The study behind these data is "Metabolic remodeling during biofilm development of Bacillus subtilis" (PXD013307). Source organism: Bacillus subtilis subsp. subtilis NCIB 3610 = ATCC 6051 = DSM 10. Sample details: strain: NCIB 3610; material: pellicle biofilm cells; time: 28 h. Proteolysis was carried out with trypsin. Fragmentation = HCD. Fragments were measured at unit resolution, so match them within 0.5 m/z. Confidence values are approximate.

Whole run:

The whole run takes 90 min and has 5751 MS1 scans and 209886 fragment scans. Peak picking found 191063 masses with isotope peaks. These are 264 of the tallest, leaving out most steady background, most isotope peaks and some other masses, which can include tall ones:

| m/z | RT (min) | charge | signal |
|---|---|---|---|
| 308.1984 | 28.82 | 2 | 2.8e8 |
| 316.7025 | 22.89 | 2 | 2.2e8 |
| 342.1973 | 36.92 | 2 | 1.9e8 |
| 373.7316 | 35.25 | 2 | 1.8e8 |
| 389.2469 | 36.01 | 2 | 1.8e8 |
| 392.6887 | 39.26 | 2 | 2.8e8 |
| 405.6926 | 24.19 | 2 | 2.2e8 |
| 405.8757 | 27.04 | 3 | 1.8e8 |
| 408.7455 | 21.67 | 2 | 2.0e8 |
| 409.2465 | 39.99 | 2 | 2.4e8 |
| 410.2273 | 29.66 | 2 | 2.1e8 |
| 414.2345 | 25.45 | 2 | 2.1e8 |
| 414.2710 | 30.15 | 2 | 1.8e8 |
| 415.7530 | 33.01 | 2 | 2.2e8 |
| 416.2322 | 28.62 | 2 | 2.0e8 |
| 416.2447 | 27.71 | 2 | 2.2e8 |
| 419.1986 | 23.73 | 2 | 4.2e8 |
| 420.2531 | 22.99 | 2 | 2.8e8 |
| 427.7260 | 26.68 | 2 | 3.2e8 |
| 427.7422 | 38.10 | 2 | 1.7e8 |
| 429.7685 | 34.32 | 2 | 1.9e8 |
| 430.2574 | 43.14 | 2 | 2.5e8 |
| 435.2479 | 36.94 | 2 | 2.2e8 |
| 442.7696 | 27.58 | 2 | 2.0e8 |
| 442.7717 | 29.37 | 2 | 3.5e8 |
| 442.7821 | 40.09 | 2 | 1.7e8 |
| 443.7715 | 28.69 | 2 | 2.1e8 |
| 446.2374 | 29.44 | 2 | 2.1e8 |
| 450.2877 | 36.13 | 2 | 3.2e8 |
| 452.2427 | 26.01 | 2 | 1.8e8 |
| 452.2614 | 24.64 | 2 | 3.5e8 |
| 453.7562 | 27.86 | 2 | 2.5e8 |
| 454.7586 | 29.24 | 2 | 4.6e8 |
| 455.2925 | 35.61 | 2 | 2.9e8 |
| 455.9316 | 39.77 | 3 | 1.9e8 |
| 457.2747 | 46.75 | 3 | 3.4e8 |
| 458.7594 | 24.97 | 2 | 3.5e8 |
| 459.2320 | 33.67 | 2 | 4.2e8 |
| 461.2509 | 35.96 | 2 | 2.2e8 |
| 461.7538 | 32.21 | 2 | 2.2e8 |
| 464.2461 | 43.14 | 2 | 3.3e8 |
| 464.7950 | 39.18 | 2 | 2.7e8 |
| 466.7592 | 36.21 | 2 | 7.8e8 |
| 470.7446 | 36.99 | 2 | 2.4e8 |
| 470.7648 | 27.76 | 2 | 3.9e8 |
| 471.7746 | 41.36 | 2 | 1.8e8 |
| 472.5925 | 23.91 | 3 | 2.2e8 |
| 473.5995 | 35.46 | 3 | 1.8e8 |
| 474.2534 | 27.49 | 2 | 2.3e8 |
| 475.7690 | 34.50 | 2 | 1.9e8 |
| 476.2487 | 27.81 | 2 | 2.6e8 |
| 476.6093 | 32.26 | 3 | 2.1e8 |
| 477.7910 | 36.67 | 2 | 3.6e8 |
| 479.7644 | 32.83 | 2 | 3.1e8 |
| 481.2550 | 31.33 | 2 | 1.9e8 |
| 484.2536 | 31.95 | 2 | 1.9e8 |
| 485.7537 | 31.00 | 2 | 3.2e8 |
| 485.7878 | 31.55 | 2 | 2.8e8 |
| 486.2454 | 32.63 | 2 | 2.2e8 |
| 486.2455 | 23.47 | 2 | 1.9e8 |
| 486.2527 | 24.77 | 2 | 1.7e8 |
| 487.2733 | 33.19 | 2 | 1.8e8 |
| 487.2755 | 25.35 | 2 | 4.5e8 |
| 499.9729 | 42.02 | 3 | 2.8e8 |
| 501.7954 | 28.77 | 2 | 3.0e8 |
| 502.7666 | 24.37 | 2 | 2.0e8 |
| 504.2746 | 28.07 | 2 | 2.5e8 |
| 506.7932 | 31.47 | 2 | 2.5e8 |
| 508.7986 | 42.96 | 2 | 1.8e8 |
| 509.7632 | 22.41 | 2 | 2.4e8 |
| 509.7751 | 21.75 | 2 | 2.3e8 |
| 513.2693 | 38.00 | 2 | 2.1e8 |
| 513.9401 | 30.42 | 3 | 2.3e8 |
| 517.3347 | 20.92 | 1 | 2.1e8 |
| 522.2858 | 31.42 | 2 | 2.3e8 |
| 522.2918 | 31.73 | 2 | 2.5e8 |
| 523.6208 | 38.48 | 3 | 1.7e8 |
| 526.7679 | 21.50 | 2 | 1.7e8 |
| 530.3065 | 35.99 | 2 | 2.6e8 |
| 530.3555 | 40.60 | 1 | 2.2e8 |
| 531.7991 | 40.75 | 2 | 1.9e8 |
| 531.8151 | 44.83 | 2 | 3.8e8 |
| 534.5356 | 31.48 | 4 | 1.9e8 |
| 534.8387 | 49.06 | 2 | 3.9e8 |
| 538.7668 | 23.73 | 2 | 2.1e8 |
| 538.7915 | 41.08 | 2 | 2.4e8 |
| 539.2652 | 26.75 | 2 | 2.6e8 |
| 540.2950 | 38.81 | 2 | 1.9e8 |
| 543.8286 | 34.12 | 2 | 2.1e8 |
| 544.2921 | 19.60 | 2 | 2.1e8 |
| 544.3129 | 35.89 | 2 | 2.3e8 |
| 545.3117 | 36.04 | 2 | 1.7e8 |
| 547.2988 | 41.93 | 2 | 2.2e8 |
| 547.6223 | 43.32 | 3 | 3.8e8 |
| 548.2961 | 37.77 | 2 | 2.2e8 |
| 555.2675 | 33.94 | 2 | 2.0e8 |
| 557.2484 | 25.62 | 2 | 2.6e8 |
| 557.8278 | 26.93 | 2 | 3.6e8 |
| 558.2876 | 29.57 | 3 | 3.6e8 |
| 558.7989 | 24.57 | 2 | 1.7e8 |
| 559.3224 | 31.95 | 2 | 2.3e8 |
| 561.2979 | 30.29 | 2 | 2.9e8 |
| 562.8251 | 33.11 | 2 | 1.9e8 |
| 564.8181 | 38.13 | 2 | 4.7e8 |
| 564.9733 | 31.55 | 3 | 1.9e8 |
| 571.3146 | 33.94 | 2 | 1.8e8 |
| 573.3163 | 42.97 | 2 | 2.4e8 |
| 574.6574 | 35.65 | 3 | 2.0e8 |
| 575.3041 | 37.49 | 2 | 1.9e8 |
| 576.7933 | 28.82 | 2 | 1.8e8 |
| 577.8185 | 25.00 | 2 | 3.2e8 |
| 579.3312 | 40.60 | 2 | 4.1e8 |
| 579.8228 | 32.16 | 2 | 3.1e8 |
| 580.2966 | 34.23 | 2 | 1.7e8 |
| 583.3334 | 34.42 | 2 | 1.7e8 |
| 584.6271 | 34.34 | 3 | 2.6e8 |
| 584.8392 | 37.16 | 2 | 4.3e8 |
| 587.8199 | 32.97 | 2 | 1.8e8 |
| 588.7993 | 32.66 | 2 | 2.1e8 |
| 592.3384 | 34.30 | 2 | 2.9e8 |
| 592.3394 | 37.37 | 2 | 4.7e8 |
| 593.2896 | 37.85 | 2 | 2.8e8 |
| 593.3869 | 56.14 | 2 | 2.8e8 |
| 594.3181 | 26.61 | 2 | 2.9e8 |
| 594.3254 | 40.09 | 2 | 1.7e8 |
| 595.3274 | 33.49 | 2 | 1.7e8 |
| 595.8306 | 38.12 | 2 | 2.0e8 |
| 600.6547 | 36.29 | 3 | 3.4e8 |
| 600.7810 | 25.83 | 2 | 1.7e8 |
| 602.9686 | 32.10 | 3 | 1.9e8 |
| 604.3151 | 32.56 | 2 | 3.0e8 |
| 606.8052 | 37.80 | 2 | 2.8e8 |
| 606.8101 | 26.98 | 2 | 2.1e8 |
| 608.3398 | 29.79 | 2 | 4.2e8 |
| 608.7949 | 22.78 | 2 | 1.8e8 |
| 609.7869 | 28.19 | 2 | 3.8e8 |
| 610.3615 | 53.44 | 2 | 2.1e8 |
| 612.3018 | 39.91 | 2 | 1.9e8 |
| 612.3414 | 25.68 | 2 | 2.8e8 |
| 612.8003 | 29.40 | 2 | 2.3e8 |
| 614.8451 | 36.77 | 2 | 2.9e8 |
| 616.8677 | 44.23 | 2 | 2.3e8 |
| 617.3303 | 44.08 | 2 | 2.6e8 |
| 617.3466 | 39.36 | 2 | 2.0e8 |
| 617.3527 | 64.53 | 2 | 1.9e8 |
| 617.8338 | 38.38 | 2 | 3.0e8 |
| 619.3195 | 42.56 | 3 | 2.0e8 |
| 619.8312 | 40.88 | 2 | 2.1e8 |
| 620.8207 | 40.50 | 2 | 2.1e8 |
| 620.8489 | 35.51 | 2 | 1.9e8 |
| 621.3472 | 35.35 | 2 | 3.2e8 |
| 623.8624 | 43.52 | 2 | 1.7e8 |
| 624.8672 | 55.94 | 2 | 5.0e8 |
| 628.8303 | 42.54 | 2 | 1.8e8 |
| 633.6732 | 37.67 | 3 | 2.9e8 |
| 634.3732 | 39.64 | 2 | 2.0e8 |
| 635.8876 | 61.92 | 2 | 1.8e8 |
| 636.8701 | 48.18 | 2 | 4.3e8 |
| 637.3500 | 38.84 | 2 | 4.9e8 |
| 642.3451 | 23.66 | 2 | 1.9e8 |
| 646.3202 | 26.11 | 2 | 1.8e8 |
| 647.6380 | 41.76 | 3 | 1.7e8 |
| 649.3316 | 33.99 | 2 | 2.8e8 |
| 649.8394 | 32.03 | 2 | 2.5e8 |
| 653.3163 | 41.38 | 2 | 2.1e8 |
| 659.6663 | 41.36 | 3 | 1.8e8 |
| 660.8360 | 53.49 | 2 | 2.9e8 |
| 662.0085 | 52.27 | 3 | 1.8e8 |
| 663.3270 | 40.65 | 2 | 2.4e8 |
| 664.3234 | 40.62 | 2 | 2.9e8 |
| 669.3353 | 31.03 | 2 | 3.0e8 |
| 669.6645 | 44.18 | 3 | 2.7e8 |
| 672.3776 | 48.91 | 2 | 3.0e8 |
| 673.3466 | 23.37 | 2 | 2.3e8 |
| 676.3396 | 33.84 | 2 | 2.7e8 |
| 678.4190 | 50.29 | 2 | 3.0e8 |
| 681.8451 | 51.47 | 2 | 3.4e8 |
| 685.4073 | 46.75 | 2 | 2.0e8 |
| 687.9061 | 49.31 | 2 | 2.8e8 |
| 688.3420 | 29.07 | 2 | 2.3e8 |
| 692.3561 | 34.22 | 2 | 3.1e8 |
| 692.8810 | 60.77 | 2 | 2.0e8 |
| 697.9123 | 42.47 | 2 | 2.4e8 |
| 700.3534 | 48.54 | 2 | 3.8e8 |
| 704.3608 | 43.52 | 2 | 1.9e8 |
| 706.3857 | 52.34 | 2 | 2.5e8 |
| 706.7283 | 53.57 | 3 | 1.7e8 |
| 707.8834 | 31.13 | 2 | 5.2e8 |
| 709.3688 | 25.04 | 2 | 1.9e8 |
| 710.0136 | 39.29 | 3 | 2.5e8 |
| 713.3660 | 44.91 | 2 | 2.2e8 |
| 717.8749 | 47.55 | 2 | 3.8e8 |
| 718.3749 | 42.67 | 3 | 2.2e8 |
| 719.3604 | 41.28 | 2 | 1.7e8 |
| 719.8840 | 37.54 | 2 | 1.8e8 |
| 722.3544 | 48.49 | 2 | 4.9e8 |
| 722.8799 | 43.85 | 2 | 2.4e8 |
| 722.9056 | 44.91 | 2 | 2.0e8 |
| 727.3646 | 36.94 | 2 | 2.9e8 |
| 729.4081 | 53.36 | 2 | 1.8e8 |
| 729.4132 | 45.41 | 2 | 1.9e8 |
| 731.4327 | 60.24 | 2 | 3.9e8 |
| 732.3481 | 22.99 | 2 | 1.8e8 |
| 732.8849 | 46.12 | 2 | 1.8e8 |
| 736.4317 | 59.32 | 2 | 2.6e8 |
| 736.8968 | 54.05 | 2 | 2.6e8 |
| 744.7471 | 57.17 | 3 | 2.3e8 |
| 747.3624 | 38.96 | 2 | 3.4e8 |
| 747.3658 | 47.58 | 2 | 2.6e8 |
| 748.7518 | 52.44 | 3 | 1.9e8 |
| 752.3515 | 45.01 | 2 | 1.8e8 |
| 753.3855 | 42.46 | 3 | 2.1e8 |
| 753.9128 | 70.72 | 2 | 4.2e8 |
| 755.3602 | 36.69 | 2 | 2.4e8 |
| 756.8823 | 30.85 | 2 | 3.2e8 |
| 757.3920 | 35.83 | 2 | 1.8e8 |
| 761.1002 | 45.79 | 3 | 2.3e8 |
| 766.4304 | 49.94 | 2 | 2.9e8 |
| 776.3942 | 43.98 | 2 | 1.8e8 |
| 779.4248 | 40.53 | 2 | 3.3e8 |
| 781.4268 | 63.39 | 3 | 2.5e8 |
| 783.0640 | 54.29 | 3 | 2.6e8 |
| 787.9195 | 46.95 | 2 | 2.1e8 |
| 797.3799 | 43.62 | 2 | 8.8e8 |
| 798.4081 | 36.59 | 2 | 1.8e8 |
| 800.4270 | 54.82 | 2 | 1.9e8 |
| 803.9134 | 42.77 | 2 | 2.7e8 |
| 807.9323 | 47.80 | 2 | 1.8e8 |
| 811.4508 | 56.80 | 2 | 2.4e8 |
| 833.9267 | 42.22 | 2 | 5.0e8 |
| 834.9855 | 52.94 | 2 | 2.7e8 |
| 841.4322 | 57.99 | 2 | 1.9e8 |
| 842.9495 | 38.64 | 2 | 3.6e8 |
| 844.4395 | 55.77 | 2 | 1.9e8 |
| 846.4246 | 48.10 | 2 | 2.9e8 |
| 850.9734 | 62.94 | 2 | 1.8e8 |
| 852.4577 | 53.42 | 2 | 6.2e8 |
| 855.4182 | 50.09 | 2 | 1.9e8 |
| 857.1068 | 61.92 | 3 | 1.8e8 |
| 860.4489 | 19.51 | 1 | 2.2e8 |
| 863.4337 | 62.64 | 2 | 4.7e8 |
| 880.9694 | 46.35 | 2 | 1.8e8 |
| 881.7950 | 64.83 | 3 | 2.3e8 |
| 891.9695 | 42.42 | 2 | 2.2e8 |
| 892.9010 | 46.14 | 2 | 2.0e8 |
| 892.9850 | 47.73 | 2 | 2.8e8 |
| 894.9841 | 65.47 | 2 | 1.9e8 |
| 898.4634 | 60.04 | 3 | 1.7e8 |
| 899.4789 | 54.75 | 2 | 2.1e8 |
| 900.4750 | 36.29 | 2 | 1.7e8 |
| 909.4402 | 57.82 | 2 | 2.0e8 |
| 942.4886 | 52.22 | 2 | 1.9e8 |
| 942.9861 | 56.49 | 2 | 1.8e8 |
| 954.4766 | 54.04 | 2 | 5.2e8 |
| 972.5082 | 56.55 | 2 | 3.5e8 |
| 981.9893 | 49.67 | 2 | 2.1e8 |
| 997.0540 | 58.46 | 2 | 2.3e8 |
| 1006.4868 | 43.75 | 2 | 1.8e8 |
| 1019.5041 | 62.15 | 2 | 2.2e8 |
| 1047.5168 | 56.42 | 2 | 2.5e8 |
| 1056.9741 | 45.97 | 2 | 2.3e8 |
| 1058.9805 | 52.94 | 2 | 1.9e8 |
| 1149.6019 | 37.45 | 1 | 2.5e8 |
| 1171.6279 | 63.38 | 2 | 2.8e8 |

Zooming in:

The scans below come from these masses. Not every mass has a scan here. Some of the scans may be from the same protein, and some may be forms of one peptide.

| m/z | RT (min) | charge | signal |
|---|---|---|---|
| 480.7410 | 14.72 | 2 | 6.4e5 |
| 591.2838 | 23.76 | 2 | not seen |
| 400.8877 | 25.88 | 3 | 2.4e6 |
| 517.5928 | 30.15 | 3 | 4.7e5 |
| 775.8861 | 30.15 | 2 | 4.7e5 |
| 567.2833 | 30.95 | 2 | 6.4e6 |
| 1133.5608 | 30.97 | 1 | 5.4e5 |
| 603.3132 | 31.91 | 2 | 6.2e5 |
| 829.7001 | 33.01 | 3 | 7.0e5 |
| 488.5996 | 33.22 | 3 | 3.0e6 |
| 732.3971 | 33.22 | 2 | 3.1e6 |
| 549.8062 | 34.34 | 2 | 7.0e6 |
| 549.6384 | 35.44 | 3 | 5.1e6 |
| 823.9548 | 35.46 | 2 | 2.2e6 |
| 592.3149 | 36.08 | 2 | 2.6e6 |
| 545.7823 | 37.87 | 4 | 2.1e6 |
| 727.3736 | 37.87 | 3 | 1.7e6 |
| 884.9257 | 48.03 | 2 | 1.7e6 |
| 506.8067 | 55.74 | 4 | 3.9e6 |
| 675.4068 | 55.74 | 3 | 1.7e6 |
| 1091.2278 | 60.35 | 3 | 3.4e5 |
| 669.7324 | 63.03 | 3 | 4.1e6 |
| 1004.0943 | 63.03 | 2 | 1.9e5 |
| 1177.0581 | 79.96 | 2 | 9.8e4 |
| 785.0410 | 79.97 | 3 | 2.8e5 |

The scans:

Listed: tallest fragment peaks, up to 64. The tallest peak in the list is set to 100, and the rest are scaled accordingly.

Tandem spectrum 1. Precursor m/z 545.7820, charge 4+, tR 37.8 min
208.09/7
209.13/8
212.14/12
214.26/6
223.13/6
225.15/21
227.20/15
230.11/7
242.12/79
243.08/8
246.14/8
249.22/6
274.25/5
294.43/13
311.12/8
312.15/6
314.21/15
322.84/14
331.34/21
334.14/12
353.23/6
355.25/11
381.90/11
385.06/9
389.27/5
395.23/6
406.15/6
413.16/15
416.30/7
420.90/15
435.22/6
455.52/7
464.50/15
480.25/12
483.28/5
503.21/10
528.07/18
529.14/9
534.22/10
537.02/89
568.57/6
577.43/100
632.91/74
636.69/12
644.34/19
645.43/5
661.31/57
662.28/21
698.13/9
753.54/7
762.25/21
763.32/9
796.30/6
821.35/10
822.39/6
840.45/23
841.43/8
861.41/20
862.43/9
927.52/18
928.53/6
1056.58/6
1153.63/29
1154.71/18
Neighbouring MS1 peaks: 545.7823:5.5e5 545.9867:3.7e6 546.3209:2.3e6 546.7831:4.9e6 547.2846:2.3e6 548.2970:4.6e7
Plausible peptides:
1. AHNPNVYLSSYIGFHPHVK (90%)
Source protein: Sirohydrochlorin ferrochelatase (sirB, O34632)
Marked peaks: 246.14 y2, 480.25 y4, 821.35 y7, 636.69 y11^2, 209.13 b2, 534.22 b5, 796.30 b7, 455.52 b8^2, 822.39 y7 iso1

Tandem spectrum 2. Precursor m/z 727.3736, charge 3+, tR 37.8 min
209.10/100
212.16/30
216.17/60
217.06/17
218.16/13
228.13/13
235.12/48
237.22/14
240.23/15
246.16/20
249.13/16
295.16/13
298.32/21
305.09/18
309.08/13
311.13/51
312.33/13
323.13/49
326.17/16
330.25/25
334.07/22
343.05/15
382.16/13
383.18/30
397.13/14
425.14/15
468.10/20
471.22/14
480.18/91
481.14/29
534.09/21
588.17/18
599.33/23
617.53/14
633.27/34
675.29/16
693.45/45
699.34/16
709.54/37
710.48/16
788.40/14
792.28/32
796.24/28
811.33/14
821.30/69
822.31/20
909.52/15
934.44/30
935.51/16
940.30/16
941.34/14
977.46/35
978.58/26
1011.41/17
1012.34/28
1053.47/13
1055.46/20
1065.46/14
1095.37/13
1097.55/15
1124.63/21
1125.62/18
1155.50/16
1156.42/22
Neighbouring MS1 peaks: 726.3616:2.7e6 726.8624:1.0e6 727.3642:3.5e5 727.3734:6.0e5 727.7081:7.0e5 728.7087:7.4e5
Same neutral mass as scan 1, at another charge and at about the same time. Recurring here: that scan's b2, b5, b7, y2, y4 and y7.
Plausible peptides:
1. AHNPNVYLSSYIGFHPHVK (99%)
Source protein: Sirohydrochlorin ferrochelatase (sirB, O34632)
Marked peaks: 246.16 y2, 383.18 y3, 480.18 y4, 821.30 y7, 934.44 y8, 1097.55 y9, 209.10 b2, 323.13 b3, 534.09 b5, 633.27 b6, 796.24 b7, 909.52 b8, 228.13 y2-H2O, 599.33 y5-H2O, 305.09 b3-H2O, 1065.46 b10-H2O, 295.16 a3, 481.14 y4 iso1, 822.31 y7 iso1, 935.51 y8 iso1

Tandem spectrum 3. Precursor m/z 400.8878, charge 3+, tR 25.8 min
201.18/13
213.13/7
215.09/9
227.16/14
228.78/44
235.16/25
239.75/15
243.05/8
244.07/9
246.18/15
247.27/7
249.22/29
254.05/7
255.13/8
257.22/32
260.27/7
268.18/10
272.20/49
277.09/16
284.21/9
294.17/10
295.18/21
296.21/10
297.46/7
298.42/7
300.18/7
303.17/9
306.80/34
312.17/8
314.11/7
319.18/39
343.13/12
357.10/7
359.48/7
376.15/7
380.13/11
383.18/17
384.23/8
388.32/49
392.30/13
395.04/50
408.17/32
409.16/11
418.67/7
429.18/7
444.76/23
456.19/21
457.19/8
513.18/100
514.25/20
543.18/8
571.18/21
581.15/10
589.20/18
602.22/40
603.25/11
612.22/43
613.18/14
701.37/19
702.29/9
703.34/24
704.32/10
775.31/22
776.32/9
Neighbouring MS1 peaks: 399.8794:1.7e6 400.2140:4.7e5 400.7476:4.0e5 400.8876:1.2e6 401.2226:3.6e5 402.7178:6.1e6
Plausible peptides:
1. QAILYVGHGSR (99%)
Source protein: Sirohydrochlorin ferrochelatase (sirB, O34632)
Marked peaks: 319.18 y3, 456.19 y4, 228.78 y4^2, 513.18 y5, 257.22 y5^2, 612.22 y6, 306.80 y6^2, 775.31 y7, 388.32 y7^2, 444.76 y8^2, 589.20 b5, 244.07 y2-H2O, 408.17 b4-H2O, 295.18 b5^2 or b3-H2O, 395.04 parent-H2O^3, 457.19 y4 iso1, 514.25 y5 iso1, 613.18 y6 iso1, 776.32 y7 iso1

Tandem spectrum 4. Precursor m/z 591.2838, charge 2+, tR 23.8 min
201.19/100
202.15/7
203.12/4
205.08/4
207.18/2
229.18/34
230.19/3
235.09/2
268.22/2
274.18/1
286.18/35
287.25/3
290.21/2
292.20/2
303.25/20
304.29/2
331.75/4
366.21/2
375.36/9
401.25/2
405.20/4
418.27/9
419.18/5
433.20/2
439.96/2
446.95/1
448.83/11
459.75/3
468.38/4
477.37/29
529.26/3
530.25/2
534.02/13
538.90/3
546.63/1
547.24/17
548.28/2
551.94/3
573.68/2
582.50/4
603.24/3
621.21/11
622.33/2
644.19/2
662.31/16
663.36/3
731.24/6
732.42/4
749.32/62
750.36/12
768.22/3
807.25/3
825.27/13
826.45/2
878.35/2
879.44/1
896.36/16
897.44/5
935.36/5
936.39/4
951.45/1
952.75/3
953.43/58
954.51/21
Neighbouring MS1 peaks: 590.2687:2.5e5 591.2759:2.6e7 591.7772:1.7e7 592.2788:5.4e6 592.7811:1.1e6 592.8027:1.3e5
Plausible peptides:
1. DIGFPYENAR (99%)
Source protein: a variant or close relative of Sirohydrochlorin ferrochelatase (sirB, O34632)
Marked peaks: 749.32 y6, 375.36 y6^2, 896.36 y7, 448.83 y7^2, 953.43 y8, 477.37 y8^2, 534.02 y9^2, 229.18 b2, 286.18 b3, 433.20 b4, 731.24 y6-H2O, 935.36 y8-H2O, 201.19 a2, 405.20 a4, 750.36 y6 iso1, 897.44 y7 iso1, 954.51 y8 iso1

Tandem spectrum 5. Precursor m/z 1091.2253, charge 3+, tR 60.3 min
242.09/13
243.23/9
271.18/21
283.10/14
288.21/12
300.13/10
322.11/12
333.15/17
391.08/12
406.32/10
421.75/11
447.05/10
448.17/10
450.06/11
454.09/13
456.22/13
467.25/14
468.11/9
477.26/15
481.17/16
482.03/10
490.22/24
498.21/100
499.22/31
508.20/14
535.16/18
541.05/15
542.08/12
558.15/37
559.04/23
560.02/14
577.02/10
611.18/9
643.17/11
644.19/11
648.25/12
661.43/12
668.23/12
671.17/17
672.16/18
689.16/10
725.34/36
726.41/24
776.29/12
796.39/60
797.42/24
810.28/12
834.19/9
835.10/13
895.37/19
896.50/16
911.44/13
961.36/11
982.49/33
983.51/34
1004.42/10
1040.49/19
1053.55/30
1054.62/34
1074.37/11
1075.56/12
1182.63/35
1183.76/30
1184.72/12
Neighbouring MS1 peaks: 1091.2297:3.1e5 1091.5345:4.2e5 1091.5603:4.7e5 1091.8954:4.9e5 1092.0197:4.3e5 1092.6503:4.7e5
Plausible peptides:
1. AHISVPVQEISFLELQEPTIETGFEAC(cam)VK (90%)
Source protein: Sirohydrochlorin ferrochelatase (sirB, O34632)
Marked peaks: 406.32 y3, 477.26 y4, 810.28 y7, 911.44 y8, 456.22 y8^2, 1040.49 y9, 982.49 y17^2, 322.11 b3, 508.20 b5, 776.29 b14^2, 490.22 b5-H2O, 961.36 b17^2 or b9

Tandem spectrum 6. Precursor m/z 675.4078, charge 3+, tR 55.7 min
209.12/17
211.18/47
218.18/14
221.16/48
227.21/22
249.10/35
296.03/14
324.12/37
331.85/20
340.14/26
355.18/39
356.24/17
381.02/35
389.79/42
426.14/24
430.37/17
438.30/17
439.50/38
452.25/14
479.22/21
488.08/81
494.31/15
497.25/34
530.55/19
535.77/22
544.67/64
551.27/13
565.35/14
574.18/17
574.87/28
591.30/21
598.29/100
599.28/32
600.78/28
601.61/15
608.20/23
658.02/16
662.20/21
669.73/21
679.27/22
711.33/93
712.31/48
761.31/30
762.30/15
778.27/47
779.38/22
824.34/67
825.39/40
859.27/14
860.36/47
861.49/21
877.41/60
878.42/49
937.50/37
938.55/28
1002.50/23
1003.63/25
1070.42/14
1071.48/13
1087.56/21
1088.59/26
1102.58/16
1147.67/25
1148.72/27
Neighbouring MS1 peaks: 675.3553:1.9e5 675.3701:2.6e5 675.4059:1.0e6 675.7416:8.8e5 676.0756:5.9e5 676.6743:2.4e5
Plausible peptides:
1. QGATHIAVVPLLLLTAAHAK (99%)
Source protein: Sirohydrochlorin ferrochelatase (sirB, O34632)
Marked peaks: 218.18 y2, 355.18 y3, 426.14 y4, 497.25 y5, 249.10 y5^2, 598.29 y6, 711.33 y7, 824.34 y8, 937.50 y9, 1147.67 y11, 574.18 y11^2, 608.20 b6, 679.27 b7, 778.27 b8, 389.79 b8^2, 877.41 b9, 439.50 b9^2, 488.08 b10^2, 1087.56 b11, 544.67 b11^2, 600.78 b12^2, 565.35 y11-H2O^2, 761.31 b8-NH3, 860.36 b9-NH3, 340.14 b4-H2O or b7^2, 599.28 y6 iso1, 712.31 y7 iso1, 762.30 b8-NH3 iso1, 779.38 b8 iso1, 825.39 y8 iso1, 861.49 b9-NH3 iso1, 938.55 y9 iso1

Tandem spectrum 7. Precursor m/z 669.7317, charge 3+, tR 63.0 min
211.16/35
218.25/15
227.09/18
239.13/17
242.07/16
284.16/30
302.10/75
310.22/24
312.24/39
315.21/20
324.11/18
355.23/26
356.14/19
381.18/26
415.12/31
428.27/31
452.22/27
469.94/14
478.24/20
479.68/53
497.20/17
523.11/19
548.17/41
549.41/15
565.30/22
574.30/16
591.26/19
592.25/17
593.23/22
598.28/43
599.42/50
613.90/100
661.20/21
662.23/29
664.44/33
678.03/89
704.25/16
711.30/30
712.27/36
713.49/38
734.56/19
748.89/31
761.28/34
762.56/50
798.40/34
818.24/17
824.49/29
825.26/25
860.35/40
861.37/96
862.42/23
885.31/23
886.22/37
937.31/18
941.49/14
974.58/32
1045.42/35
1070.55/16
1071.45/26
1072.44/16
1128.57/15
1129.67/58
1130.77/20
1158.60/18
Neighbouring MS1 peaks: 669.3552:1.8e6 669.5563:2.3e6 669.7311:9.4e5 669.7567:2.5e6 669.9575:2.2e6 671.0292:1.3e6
Against scan 6, the neutral mass is about 17.03 Da lighter. The peaks in common include scan 6's y2, y3, y5, y6, y7, y8 and y9. Moved by the same mass, divided by the ion's charge: scan 6's b6 to 591.26, b7 to 662.23, b8 to 761.28, b8^2 to 381.18, b9 to 860.35.
Plausible peptides:
1. (pyro)-QGATHIAVVPLLLLTAAHAK (99%)
Source protein: Sirohydrochlorin ferrochelatase (sirB, O34632)
Marked peaks: 218.25 y2, 355.23 y3, 497.20 y5, 598.28 y6, 711.30 y7, 824.49 y8, 937.31 y9, 613.90 y18^3, 478.24 b5, 591.26 b6, 662.23 b7, 761.28 b8, 381.18 b8^2, 860.35 b9, 479.68 b10^2, 1070.55 b11, 324.11 b4-NH3, 574.30 y11^2 or b6-NH3

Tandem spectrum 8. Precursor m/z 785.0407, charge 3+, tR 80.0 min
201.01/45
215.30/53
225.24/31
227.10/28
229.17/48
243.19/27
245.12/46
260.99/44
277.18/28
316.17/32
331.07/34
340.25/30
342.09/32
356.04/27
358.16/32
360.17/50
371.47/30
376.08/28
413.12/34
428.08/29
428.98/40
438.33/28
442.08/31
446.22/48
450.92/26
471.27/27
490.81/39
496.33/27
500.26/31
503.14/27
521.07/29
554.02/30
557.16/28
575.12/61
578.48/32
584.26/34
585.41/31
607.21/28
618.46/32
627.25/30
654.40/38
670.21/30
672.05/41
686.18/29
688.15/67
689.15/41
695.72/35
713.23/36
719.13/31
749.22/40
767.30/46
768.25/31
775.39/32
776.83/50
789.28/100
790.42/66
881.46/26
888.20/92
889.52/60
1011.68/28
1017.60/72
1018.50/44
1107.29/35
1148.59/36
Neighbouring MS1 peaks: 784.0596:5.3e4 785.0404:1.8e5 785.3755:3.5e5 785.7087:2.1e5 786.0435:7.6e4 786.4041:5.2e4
Plausible peptides:
1. ELDEDEFVEVMEVTLEDALK (99%)
Source protein: ADP-ribose pyrophosphatase (nudF, P54570)
Marked peaks: 331.07 y3, 446.22 y4, 575.12 y5, 688.15 y6, 789.28 y7, 888.20 y8, 1017.60 y9, 1148.59 y10, 358.16 b3, 1011.68 b17^2, 428.08 y4-H2O, 557.16 y5-H2O, 790.42 y7 iso1, 1018.50 y9 iso1

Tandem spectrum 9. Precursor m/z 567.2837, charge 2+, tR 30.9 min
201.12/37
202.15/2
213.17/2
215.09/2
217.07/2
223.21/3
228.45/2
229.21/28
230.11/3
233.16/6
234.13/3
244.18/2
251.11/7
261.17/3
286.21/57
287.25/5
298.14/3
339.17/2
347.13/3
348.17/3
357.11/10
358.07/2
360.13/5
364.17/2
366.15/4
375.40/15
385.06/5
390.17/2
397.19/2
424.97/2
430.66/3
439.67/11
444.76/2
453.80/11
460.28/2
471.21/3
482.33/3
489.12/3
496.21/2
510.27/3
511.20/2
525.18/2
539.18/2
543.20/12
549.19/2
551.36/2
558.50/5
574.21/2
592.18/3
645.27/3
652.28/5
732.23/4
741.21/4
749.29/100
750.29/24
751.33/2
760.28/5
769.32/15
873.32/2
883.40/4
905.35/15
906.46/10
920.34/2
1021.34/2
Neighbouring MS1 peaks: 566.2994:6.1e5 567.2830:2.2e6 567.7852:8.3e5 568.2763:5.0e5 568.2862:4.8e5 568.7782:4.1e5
Plausible peptides:
1. DIGVPYENAR (99%)
Source protein: Sirohydrochlorin ferrochelatase (sirB, O34632)
Marked peaks: 360.13 y3, 489.12 y4, 652.28 y5, 749.29 y6, 375.40 y6^2, 905.35 y8, 286.21 b3, 385.06 b4, 482.33 b5, 645.27 b6, 471.21 y4-H2O, 732.23 y6-NH3, 201.12 a2, 357.11 a4, 229.21 b2 or y2-NH3, 750.29 y6 iso1, 906.46 y8 iso1

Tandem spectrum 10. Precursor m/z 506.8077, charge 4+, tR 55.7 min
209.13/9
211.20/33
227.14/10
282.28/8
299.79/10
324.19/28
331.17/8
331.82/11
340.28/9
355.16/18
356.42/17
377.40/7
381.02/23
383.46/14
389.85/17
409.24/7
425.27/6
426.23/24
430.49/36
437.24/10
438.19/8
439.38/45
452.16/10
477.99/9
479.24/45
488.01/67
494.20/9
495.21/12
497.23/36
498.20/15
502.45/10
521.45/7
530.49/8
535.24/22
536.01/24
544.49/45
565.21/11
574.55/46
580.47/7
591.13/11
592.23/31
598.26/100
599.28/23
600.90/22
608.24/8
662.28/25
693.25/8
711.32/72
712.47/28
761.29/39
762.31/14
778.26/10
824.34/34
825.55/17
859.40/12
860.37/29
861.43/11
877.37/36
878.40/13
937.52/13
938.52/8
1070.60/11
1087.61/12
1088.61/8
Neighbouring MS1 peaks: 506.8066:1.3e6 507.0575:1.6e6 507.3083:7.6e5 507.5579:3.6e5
Same neutral mass as scan 6, in a different charge state and at about the same time. Recurring here: scan 6's y3, y4, y5, y6, y7, y8, y9 and y11^2.
Plausible peptides:
1. QGATHIAVVPLLLLTAAHAK (99%)
Source protein: Sirohydrochlorin ferrochelatase (sirB, O34632)
Marked peaks: 355.16 y3, 426.23 y4, 497.23 y5, 598.26 y6, 299.79 y6^2, 711.32 y7, 824.34 y8, 937.52 y9, 574.55 y11^2, 383.46 y11^3, 495.21 b5, 608.24 b6, 340.28 b7^2, 778.26 b8, 389.85 b8^2, 877.37 b9, 439.38 b9^2, 488.01 b10^2, 1087.61 b11, 544.49 b11^2, 600.90 b12^2, 409.24 y4-NH3, 479.24 y5-H2O, 693.25 y7-H2O, 662.28 b7-NH3, 761.29 b8-NH3, 859.40 b9-H2O, 860.37 b9-NH3, 535.24 b11-H2O^2, 502.45 parent-H2O^4, 498.20 y5 iso1, 599.28 y6 iso1, 712.47 y7 iso1, 762.31 b8-NH3 iso1, 861.43 b9-NH3 iso1, 878.40 b9 iso1, 938.52 y9 iso1, 1088.61 b11 iso1

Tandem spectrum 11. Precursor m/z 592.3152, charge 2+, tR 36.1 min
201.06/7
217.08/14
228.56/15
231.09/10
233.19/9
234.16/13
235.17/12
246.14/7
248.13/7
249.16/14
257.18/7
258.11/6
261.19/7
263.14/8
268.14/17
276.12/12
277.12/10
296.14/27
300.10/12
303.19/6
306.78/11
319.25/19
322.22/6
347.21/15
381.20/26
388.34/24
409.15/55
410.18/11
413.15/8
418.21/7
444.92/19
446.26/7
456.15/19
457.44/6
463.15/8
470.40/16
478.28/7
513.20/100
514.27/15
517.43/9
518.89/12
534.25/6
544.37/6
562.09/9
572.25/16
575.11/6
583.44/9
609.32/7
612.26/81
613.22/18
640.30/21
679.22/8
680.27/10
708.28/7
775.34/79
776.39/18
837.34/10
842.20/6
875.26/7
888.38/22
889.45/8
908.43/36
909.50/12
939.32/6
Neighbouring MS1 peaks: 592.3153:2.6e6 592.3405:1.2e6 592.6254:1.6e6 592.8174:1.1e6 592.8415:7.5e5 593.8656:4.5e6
Relative to scan 3, this peptide measures about 17.03 Da lighter. The peaks in common include that scan's y4, y5, y5^2, y6, y6^2, y7, y7^2 and y8^2. Moved by the same mass: scan 3's b5 to 572.25.
Plausible peptides:
1. (pyro)-QAILYVGHGSR (99%)
Source protein: Sirohydrochlorin ferrochelatase (sirB, O34632)
Marked peaks: 319.25 y3, 456.15 y4, 513.20 y5, 257.18 y5^2, 612.26 y6, 306.78 y6^2, 775.34 y7, 388.34 y7^2, 888.38 y8, 444.92 y8^2, 296.14 b3, 409.15 b4, 572.25 b5, 248.13 y5-H2O^2, 268.14 a3, 381.20 a4, 583.44 parent-H2O^2, 410.18 b4 iso1, 514.27 y5 iso1, 613.22 y6 iso1, 776.39 y7 iso1, 889.45 y8 iso1

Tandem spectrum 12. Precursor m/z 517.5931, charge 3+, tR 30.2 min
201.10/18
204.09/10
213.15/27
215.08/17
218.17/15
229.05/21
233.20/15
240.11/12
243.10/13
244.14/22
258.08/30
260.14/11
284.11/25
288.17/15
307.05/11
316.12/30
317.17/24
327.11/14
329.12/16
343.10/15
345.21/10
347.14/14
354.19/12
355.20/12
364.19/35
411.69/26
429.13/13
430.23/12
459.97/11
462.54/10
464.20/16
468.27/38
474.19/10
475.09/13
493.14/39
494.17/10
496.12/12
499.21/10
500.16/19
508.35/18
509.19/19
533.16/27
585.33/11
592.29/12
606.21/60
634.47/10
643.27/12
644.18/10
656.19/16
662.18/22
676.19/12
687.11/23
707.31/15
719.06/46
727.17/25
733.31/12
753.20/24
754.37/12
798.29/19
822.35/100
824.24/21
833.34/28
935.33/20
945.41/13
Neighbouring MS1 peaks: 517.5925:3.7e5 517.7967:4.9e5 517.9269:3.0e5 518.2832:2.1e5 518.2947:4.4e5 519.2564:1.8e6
Plausible peptides:
1. KAQQEAAAFLEGC(cam)K (99%)
Source protein: Sirohydrochlorin ferrochelatase (sirB, O34632)
Marked peaks: 307.05 y2, 493.14 y4, 606.21 y5, 753.20 y6, 824.24 y7, 676.19 y12^2, 656.19 b6, 727.17 b7, 798.29 b8, 945.41 b9, 364.19 y3 or b7^2, 585.33 b5 or b11-H2O^2, 494.17 y4 iso1, 754.37 y6 iso1

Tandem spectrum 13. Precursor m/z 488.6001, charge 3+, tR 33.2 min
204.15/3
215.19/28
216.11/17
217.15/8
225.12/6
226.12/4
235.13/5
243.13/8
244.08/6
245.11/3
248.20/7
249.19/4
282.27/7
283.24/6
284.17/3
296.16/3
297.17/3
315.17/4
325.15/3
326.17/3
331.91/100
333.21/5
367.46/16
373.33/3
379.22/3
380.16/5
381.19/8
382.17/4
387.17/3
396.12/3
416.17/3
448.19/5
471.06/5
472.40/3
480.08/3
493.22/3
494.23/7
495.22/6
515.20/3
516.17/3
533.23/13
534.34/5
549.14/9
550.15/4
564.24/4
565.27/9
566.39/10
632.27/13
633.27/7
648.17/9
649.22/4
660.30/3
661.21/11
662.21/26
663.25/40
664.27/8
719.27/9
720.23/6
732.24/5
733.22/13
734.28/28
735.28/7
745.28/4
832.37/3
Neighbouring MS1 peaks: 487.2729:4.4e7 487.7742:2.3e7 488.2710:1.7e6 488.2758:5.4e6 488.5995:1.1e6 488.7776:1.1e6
Plausible peptides:
1. HPGAVAVLAVTDEGK (99%)
Source protein: ADP-ribose pyrophosphatase (nudF, P54570)
Marked peaks: 204.15 y2, 448.19 y4, 549.14 y5, 648.17 y6, 719.27 y7, 832.37 y8, 235.13 b2, 533.23 b6, 632.27 b7, 745.28 b8, 566.39 b12^2, 515.20 b6-H2O, 534.34 b6 iso1, 550.15 y5 iso1, 633.27 b7 iso1, 649.22 y6 iso1, 720.23 y7 iso1

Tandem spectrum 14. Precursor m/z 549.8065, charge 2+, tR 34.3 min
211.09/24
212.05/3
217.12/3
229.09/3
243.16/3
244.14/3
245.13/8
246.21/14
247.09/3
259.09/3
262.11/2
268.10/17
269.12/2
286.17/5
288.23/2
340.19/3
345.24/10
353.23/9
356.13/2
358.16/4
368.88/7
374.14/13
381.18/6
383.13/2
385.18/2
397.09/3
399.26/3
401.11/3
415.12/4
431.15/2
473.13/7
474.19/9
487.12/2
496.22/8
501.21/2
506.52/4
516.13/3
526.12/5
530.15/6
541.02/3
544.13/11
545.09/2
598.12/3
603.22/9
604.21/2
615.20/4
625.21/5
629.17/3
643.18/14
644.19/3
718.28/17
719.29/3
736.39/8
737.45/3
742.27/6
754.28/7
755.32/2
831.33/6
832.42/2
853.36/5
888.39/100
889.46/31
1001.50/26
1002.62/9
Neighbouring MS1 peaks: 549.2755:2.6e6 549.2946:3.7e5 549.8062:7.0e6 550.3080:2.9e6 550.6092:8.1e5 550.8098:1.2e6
Plausible peptides:
1. PIGIDEEVVK (99%)
Source protein: Sirohydrochlorin ferrochelatase (sirB, O34632)
Marked peaks: 246.21 y2, 345.24 y3, 474.19 y4, 603.22 y5, 718.28 y6, 831.33 y7, 888.39 y8, 1001.50 y9, 501.21 y9^2, 211.09 b2, 268.10 b3, 381.18 b4, 496.22 b5, 625.21 b6, 754.28 b7, 853.36 b8, 229.09 y2-NH3, 736.39 b7-H2O, 353.23 a4, 604.21 y5 iso1, 719.29 y6 iso1, 737.45 b7-H2O iso1, 755.32 b7 iso1, 832.42 y7 iso1, 889.46 y8 iso1, 1002.62 y9 iso1

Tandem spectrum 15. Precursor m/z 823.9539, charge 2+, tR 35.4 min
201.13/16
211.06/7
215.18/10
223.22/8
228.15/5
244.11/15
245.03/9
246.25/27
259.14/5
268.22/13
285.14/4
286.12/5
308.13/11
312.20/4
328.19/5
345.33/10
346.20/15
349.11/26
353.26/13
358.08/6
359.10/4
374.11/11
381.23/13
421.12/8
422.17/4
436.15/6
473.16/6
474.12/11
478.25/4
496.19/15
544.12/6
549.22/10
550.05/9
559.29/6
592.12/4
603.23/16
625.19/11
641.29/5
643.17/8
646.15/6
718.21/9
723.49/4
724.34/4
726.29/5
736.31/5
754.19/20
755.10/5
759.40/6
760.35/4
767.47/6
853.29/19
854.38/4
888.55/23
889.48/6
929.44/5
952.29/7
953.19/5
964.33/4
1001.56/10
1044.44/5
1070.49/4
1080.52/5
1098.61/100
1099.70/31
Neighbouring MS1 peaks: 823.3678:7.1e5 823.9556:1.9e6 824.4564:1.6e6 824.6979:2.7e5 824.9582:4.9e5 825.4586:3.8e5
Compared with scan 14, this peptide measures about 548.29 Da heavier. The peaks in common include that scan's y2, y3, y4, y5, y6, y8 and y9. Shifted by that mass: that scan's b2 to 759.40 (b7 here), b4 to 929.44 (b9 here), b5 to 1044.44 (b10 here).
Plausible peptides:
1. ISYGKPIGIDEEVVK (99%)
Source protein: Sirohydrochlorin ferrochelatase (sirB, O34632)
Marked peaks: 246.25 y2, 345.33 y3, 474.12 y4, 603.23 y5, 718.21 y6, 888.55 y8, 1001.56 y9, 1098.61 y10, 767.47 y14^2, 201.13 b2, 421.12 b4, 549.22 b5, 759.40 b7, 929.44 b9, 1044.44 b10, 228.15 y2-H2O, 328.19 y3-NH3, 1080.52 y10-H2O, 346.20 b3-H2O, 889.48 y8 iso1, 1099.70 y10 iso1

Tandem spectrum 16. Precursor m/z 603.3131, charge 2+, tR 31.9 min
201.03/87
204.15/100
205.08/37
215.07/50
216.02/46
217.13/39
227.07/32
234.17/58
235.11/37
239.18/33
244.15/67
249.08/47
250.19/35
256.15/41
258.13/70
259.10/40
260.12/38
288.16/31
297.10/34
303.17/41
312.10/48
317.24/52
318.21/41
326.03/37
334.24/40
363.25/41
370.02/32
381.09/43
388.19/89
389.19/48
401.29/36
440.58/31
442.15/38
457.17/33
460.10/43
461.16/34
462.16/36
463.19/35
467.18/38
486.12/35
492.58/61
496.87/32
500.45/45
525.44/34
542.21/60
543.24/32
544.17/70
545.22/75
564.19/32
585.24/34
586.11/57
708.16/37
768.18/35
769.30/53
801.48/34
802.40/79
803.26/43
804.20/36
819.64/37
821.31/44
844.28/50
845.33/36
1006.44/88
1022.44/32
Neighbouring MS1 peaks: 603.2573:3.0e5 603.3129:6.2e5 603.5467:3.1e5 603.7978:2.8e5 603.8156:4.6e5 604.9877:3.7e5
Plausible peptides:
1. AEGFEQGVALGK (90%)
Source protein: Probable flagellar assembly protein FliH (fliH, P23449)
Marked peaks: 204.15 y2, 317.24 y3, 388.19 y4, 801.48 y8, 401.29 y8^2, 201.03 b2, 258.13 b3

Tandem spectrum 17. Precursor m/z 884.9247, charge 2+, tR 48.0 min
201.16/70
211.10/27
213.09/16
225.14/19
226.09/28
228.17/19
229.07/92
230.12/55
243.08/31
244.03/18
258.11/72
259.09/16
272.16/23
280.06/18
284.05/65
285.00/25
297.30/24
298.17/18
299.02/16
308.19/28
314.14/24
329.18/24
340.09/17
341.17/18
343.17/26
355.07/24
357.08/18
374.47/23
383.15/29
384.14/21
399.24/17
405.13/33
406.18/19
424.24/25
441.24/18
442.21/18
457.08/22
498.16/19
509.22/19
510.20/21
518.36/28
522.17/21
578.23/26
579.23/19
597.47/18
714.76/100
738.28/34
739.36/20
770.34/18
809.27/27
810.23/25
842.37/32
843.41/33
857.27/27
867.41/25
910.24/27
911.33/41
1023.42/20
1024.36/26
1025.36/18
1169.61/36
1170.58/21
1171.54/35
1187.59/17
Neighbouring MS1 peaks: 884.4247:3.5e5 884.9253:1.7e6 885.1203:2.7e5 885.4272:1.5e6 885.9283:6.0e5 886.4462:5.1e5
Plausible peptides:
1. EVIPC(cam)FLTAC(cam)GPNYK (99%)
Source protein: Sirohydrochlorin ferrochelatase (sirB, O34632)
Marked peaks: 424.24 y3, 578.23 y5, 738.28 y6, 809.27 y7, 405.13 y7^2, 910.24 y8, 1023.42 y9, 714.76 y12^2, 229.07 b2, 211.10 b2-H2O, 201.16 a2, 314.14 a3, 739.36 y6 iso1

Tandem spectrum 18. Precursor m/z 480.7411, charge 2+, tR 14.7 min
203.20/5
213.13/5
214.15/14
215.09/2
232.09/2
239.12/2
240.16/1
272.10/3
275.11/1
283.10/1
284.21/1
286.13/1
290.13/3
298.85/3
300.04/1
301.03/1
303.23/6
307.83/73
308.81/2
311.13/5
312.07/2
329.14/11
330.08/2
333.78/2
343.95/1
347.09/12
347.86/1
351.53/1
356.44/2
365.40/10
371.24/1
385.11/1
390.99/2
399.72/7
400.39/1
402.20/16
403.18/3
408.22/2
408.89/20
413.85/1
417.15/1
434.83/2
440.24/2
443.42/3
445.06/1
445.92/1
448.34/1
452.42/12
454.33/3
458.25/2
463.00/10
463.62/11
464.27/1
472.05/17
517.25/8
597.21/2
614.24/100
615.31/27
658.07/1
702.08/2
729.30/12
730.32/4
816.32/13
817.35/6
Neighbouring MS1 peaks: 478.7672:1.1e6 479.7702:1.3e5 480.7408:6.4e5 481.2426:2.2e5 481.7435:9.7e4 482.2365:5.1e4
Plausible peptides:
1. GSSDPDVKR (99%)
Source protein: Sirohydrochlorin ferrochelatase (sirB, O34632)
Marked peaks: 303.23 y2, 402.20 y3, 517.25 y4, 614.24 y5, 307.83 y5^2, 729.30 y6, 365.40 y6^2, 816.32 y7, 408.89 y7^2, 452.42 y8^2, 232.09 b3, 347.09 b4, 214.15 b3-H2O, 329.14 b4-H2O, 403.18 y3 iso1, 615.31 y5 iso1, 730.32 y6 iso1, 817.35 y7 iso1

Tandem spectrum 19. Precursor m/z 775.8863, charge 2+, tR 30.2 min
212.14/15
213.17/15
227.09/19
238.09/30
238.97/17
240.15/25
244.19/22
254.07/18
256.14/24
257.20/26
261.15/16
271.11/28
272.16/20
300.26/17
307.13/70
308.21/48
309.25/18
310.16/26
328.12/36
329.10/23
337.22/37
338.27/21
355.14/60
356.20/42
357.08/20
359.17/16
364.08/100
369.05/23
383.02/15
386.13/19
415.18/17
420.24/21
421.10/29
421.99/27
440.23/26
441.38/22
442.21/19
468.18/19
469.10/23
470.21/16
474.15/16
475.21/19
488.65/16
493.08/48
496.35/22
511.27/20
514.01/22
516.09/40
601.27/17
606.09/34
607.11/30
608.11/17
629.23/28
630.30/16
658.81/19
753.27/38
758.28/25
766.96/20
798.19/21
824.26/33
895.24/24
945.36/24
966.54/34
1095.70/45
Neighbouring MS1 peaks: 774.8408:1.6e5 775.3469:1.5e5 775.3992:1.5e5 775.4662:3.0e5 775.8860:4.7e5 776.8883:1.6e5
Same neutral mass as scan 12, in a different charge state and at about the same time. The peaks in common include that scan's b8, b9, y2, y4, y5, y6 and y7.
Plausible peptides:
1. KAQQEAAAFLEGC(cam)K (99%)
Source protein: Sirohydrochlorin ferrochelatase (sirB, O34632)
Marked peaks: 307.13 y2, 364.08 y3, 493.08 y4, 606.09 y5, 753.27 y6, 824.26 y7, 895.24 y8, 966.54 y9, 1095.70 y10, 328.12 b3, 798.19 b8, 945.36 b9, 310.16 b3-H2O, 300.26 a3, 766.96 parent-H2O^2

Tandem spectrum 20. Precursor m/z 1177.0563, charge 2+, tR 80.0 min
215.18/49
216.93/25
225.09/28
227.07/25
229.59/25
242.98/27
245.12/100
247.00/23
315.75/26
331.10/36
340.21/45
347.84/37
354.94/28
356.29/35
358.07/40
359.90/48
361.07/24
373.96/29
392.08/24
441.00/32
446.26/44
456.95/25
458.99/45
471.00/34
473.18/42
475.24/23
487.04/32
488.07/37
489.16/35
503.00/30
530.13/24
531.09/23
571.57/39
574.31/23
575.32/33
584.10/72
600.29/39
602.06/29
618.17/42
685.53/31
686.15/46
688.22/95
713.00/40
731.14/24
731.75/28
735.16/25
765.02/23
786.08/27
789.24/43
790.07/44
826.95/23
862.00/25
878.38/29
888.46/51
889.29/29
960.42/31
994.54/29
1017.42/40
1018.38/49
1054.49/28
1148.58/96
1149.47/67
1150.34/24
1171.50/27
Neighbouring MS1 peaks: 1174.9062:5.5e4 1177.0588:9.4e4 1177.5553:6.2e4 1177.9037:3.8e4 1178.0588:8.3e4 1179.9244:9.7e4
The same neutral mass as scan 8, at another charge and at about the same time. Recurring here: scan 8's y3, y4, y5, y6, y7, y8, y9 and y10.
Plausible peptides:
1. ELDEDEFVEVMEVTLEDALK (99%)
Source protein: ADP-ribose pyrophosphatase (nudF, P54570)
Marked peaks: 331.10 y3, 446.26 y4, 575.32 y5, 688.22 y6, 789.24 y7, 888.46 y8, 1017.42 y9, 1148.58 y10, 242.98 b2, 358.07 b3, 487.04 b4, 602.06 b5, 731.14 b6, 878.38 b7, 225.09 b2-H2O, 584.10 b5-H2O, 215.18 a2, 889.29 y8 iso1, 1149.47 y10 iso1

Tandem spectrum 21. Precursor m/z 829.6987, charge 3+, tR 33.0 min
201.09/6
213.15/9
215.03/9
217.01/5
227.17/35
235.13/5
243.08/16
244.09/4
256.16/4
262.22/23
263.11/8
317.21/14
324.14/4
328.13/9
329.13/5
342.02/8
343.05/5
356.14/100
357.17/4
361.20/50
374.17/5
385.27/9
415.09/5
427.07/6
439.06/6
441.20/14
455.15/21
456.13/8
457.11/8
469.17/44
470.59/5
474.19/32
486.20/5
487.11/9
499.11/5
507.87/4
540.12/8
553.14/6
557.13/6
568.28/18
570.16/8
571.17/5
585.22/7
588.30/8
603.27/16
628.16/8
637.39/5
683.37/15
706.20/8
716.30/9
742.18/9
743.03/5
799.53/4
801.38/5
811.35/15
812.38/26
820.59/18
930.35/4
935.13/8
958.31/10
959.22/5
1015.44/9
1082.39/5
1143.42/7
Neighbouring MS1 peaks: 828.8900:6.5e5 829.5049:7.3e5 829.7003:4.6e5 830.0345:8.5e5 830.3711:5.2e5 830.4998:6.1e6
Plausible peptides:
1. VRETAANSEGQFDFDGGSYASAAH (99%)
Source protein: Sirohydrochlorin ferrochelatase (sirB, O34632)
Marked peaks: 227.17 y2, 820.59 y9, 1082.39 y11, 256.16 b2, 486.20 b4, 958.31 b9, 1015.44 b10, 1143.42 b11, 935.13 b18^2, 469.17 b4-NH3, 811.35 b8-H2O, 812.38 b8-NH3, 385.27 y4 or b3, 959.22 b9 iso1

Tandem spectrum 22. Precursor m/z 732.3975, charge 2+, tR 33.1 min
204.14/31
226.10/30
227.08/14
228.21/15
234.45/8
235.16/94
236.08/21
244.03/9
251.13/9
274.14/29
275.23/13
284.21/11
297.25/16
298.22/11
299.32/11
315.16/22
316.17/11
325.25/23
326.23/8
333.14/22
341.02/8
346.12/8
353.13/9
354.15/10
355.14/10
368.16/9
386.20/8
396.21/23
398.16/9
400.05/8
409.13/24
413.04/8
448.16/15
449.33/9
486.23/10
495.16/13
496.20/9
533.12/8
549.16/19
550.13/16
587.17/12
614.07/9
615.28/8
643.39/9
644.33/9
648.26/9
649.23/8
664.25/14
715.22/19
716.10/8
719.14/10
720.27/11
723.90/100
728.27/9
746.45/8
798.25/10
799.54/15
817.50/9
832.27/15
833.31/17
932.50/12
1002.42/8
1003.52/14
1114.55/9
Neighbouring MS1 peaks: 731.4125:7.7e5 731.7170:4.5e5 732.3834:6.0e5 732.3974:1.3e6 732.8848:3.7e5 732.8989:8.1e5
The same neutral mass as scan 13, at another charge and at about the same time. Shared peaks include that scan's b2, b6, y2, y4, y5, y6 and y8.
Plausible peptides:
1. HPGAVAVLAVTDEGK (99%)
Source protein: ADP-ribose pyrophosphatase (nudF, P54570)
Marked peaks: 204.14 y2, 333.14 y3, 448.16 y4, 549.16 y5, 648.26 y6, 832.27 y8, 1002.42 y10, 235.16 b2, 533.12 b6, 315.16 y3-H2O, 274.14 b3-H2O, 346.12 b4-NH3

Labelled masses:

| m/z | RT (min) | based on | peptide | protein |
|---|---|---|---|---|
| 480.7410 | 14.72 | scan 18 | GSSDPDVKR | sirB |
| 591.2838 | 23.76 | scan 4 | DIGFPYENAR | a variant or close relative of sirB |
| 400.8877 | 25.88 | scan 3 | QAILYVGHGSR | sirB |
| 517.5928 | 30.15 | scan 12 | KAQQEAAAFLEGC(cam)K | sirB |
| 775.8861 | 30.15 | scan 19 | KAQQEAAAFLEGC(cam)K | sirB |
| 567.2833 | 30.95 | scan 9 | DIGVPYENAR | sirB |
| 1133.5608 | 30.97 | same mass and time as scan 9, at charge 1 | DIGVPYENAR | sirB |
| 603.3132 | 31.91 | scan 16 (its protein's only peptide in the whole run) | AEGFEQGVALGK | fliH (rests on one peptide) |
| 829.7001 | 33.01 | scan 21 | VRETAANSEGQFDFDGGSYASAAH | sirB |
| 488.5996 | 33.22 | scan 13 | HPGAVAVLAVTDEGK | nudF |
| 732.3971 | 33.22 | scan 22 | HPGAVAVLAVTDEGK | nudF |
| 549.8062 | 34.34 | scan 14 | PIGIDEEVVK | sirB |
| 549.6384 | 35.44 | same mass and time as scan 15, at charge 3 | ISYGKPIGIDEEVVK | sirB |
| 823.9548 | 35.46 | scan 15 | ISYGKPIGIDEEVVK | sirB |
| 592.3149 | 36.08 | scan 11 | (pyro)-QAILYVGHGSR | sirB |
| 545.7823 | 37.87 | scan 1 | AHNPNVYLSSYIGFHPHVK | sirB |
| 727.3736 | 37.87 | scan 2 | AHNPNVYLSSYIGFHPHVK | sirB |
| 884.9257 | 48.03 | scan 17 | EVIPC(cam)FLTAC(cam)GPNYK | sirB |
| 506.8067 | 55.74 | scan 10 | QGATHIAVVPLLLLTAAHAK | sirB |
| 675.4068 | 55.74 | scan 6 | QGATHIAVVPLLLLTAAHAK | sirB |
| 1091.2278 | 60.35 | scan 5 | AHISVPVQEISFLELQEPTIETGFEAC(cam)VK | sirB |
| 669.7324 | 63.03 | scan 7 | (pyro)-QGATHIAVVPLLLLTAAHAK | sirB |
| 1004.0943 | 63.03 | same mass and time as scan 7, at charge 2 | (pyro)-QGATHIAVVPLLLLTAAHAK | sirB |
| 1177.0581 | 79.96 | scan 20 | ELDEDEFVEVMEVTLEDALK | nudF |
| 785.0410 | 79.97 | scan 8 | ELDEDEFVEVMEVTLEDALK | nudF |

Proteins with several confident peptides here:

- Scans 1, 2, 3, 4, 5, 6, 7, 9, 10, 11, 12, 14, 15, 17, 18, 19 and 21: 12 peptides of Sirohydrochlorin ferrochelatase (sirB, O34632) or of its close relatives.
- Scans 8, 13, 20 and 22: 2 peptides of ADP-ribose pyrophosphatase (nudF, P54570). These scans cover residues 42-56 and 137-156 of its 185 residues.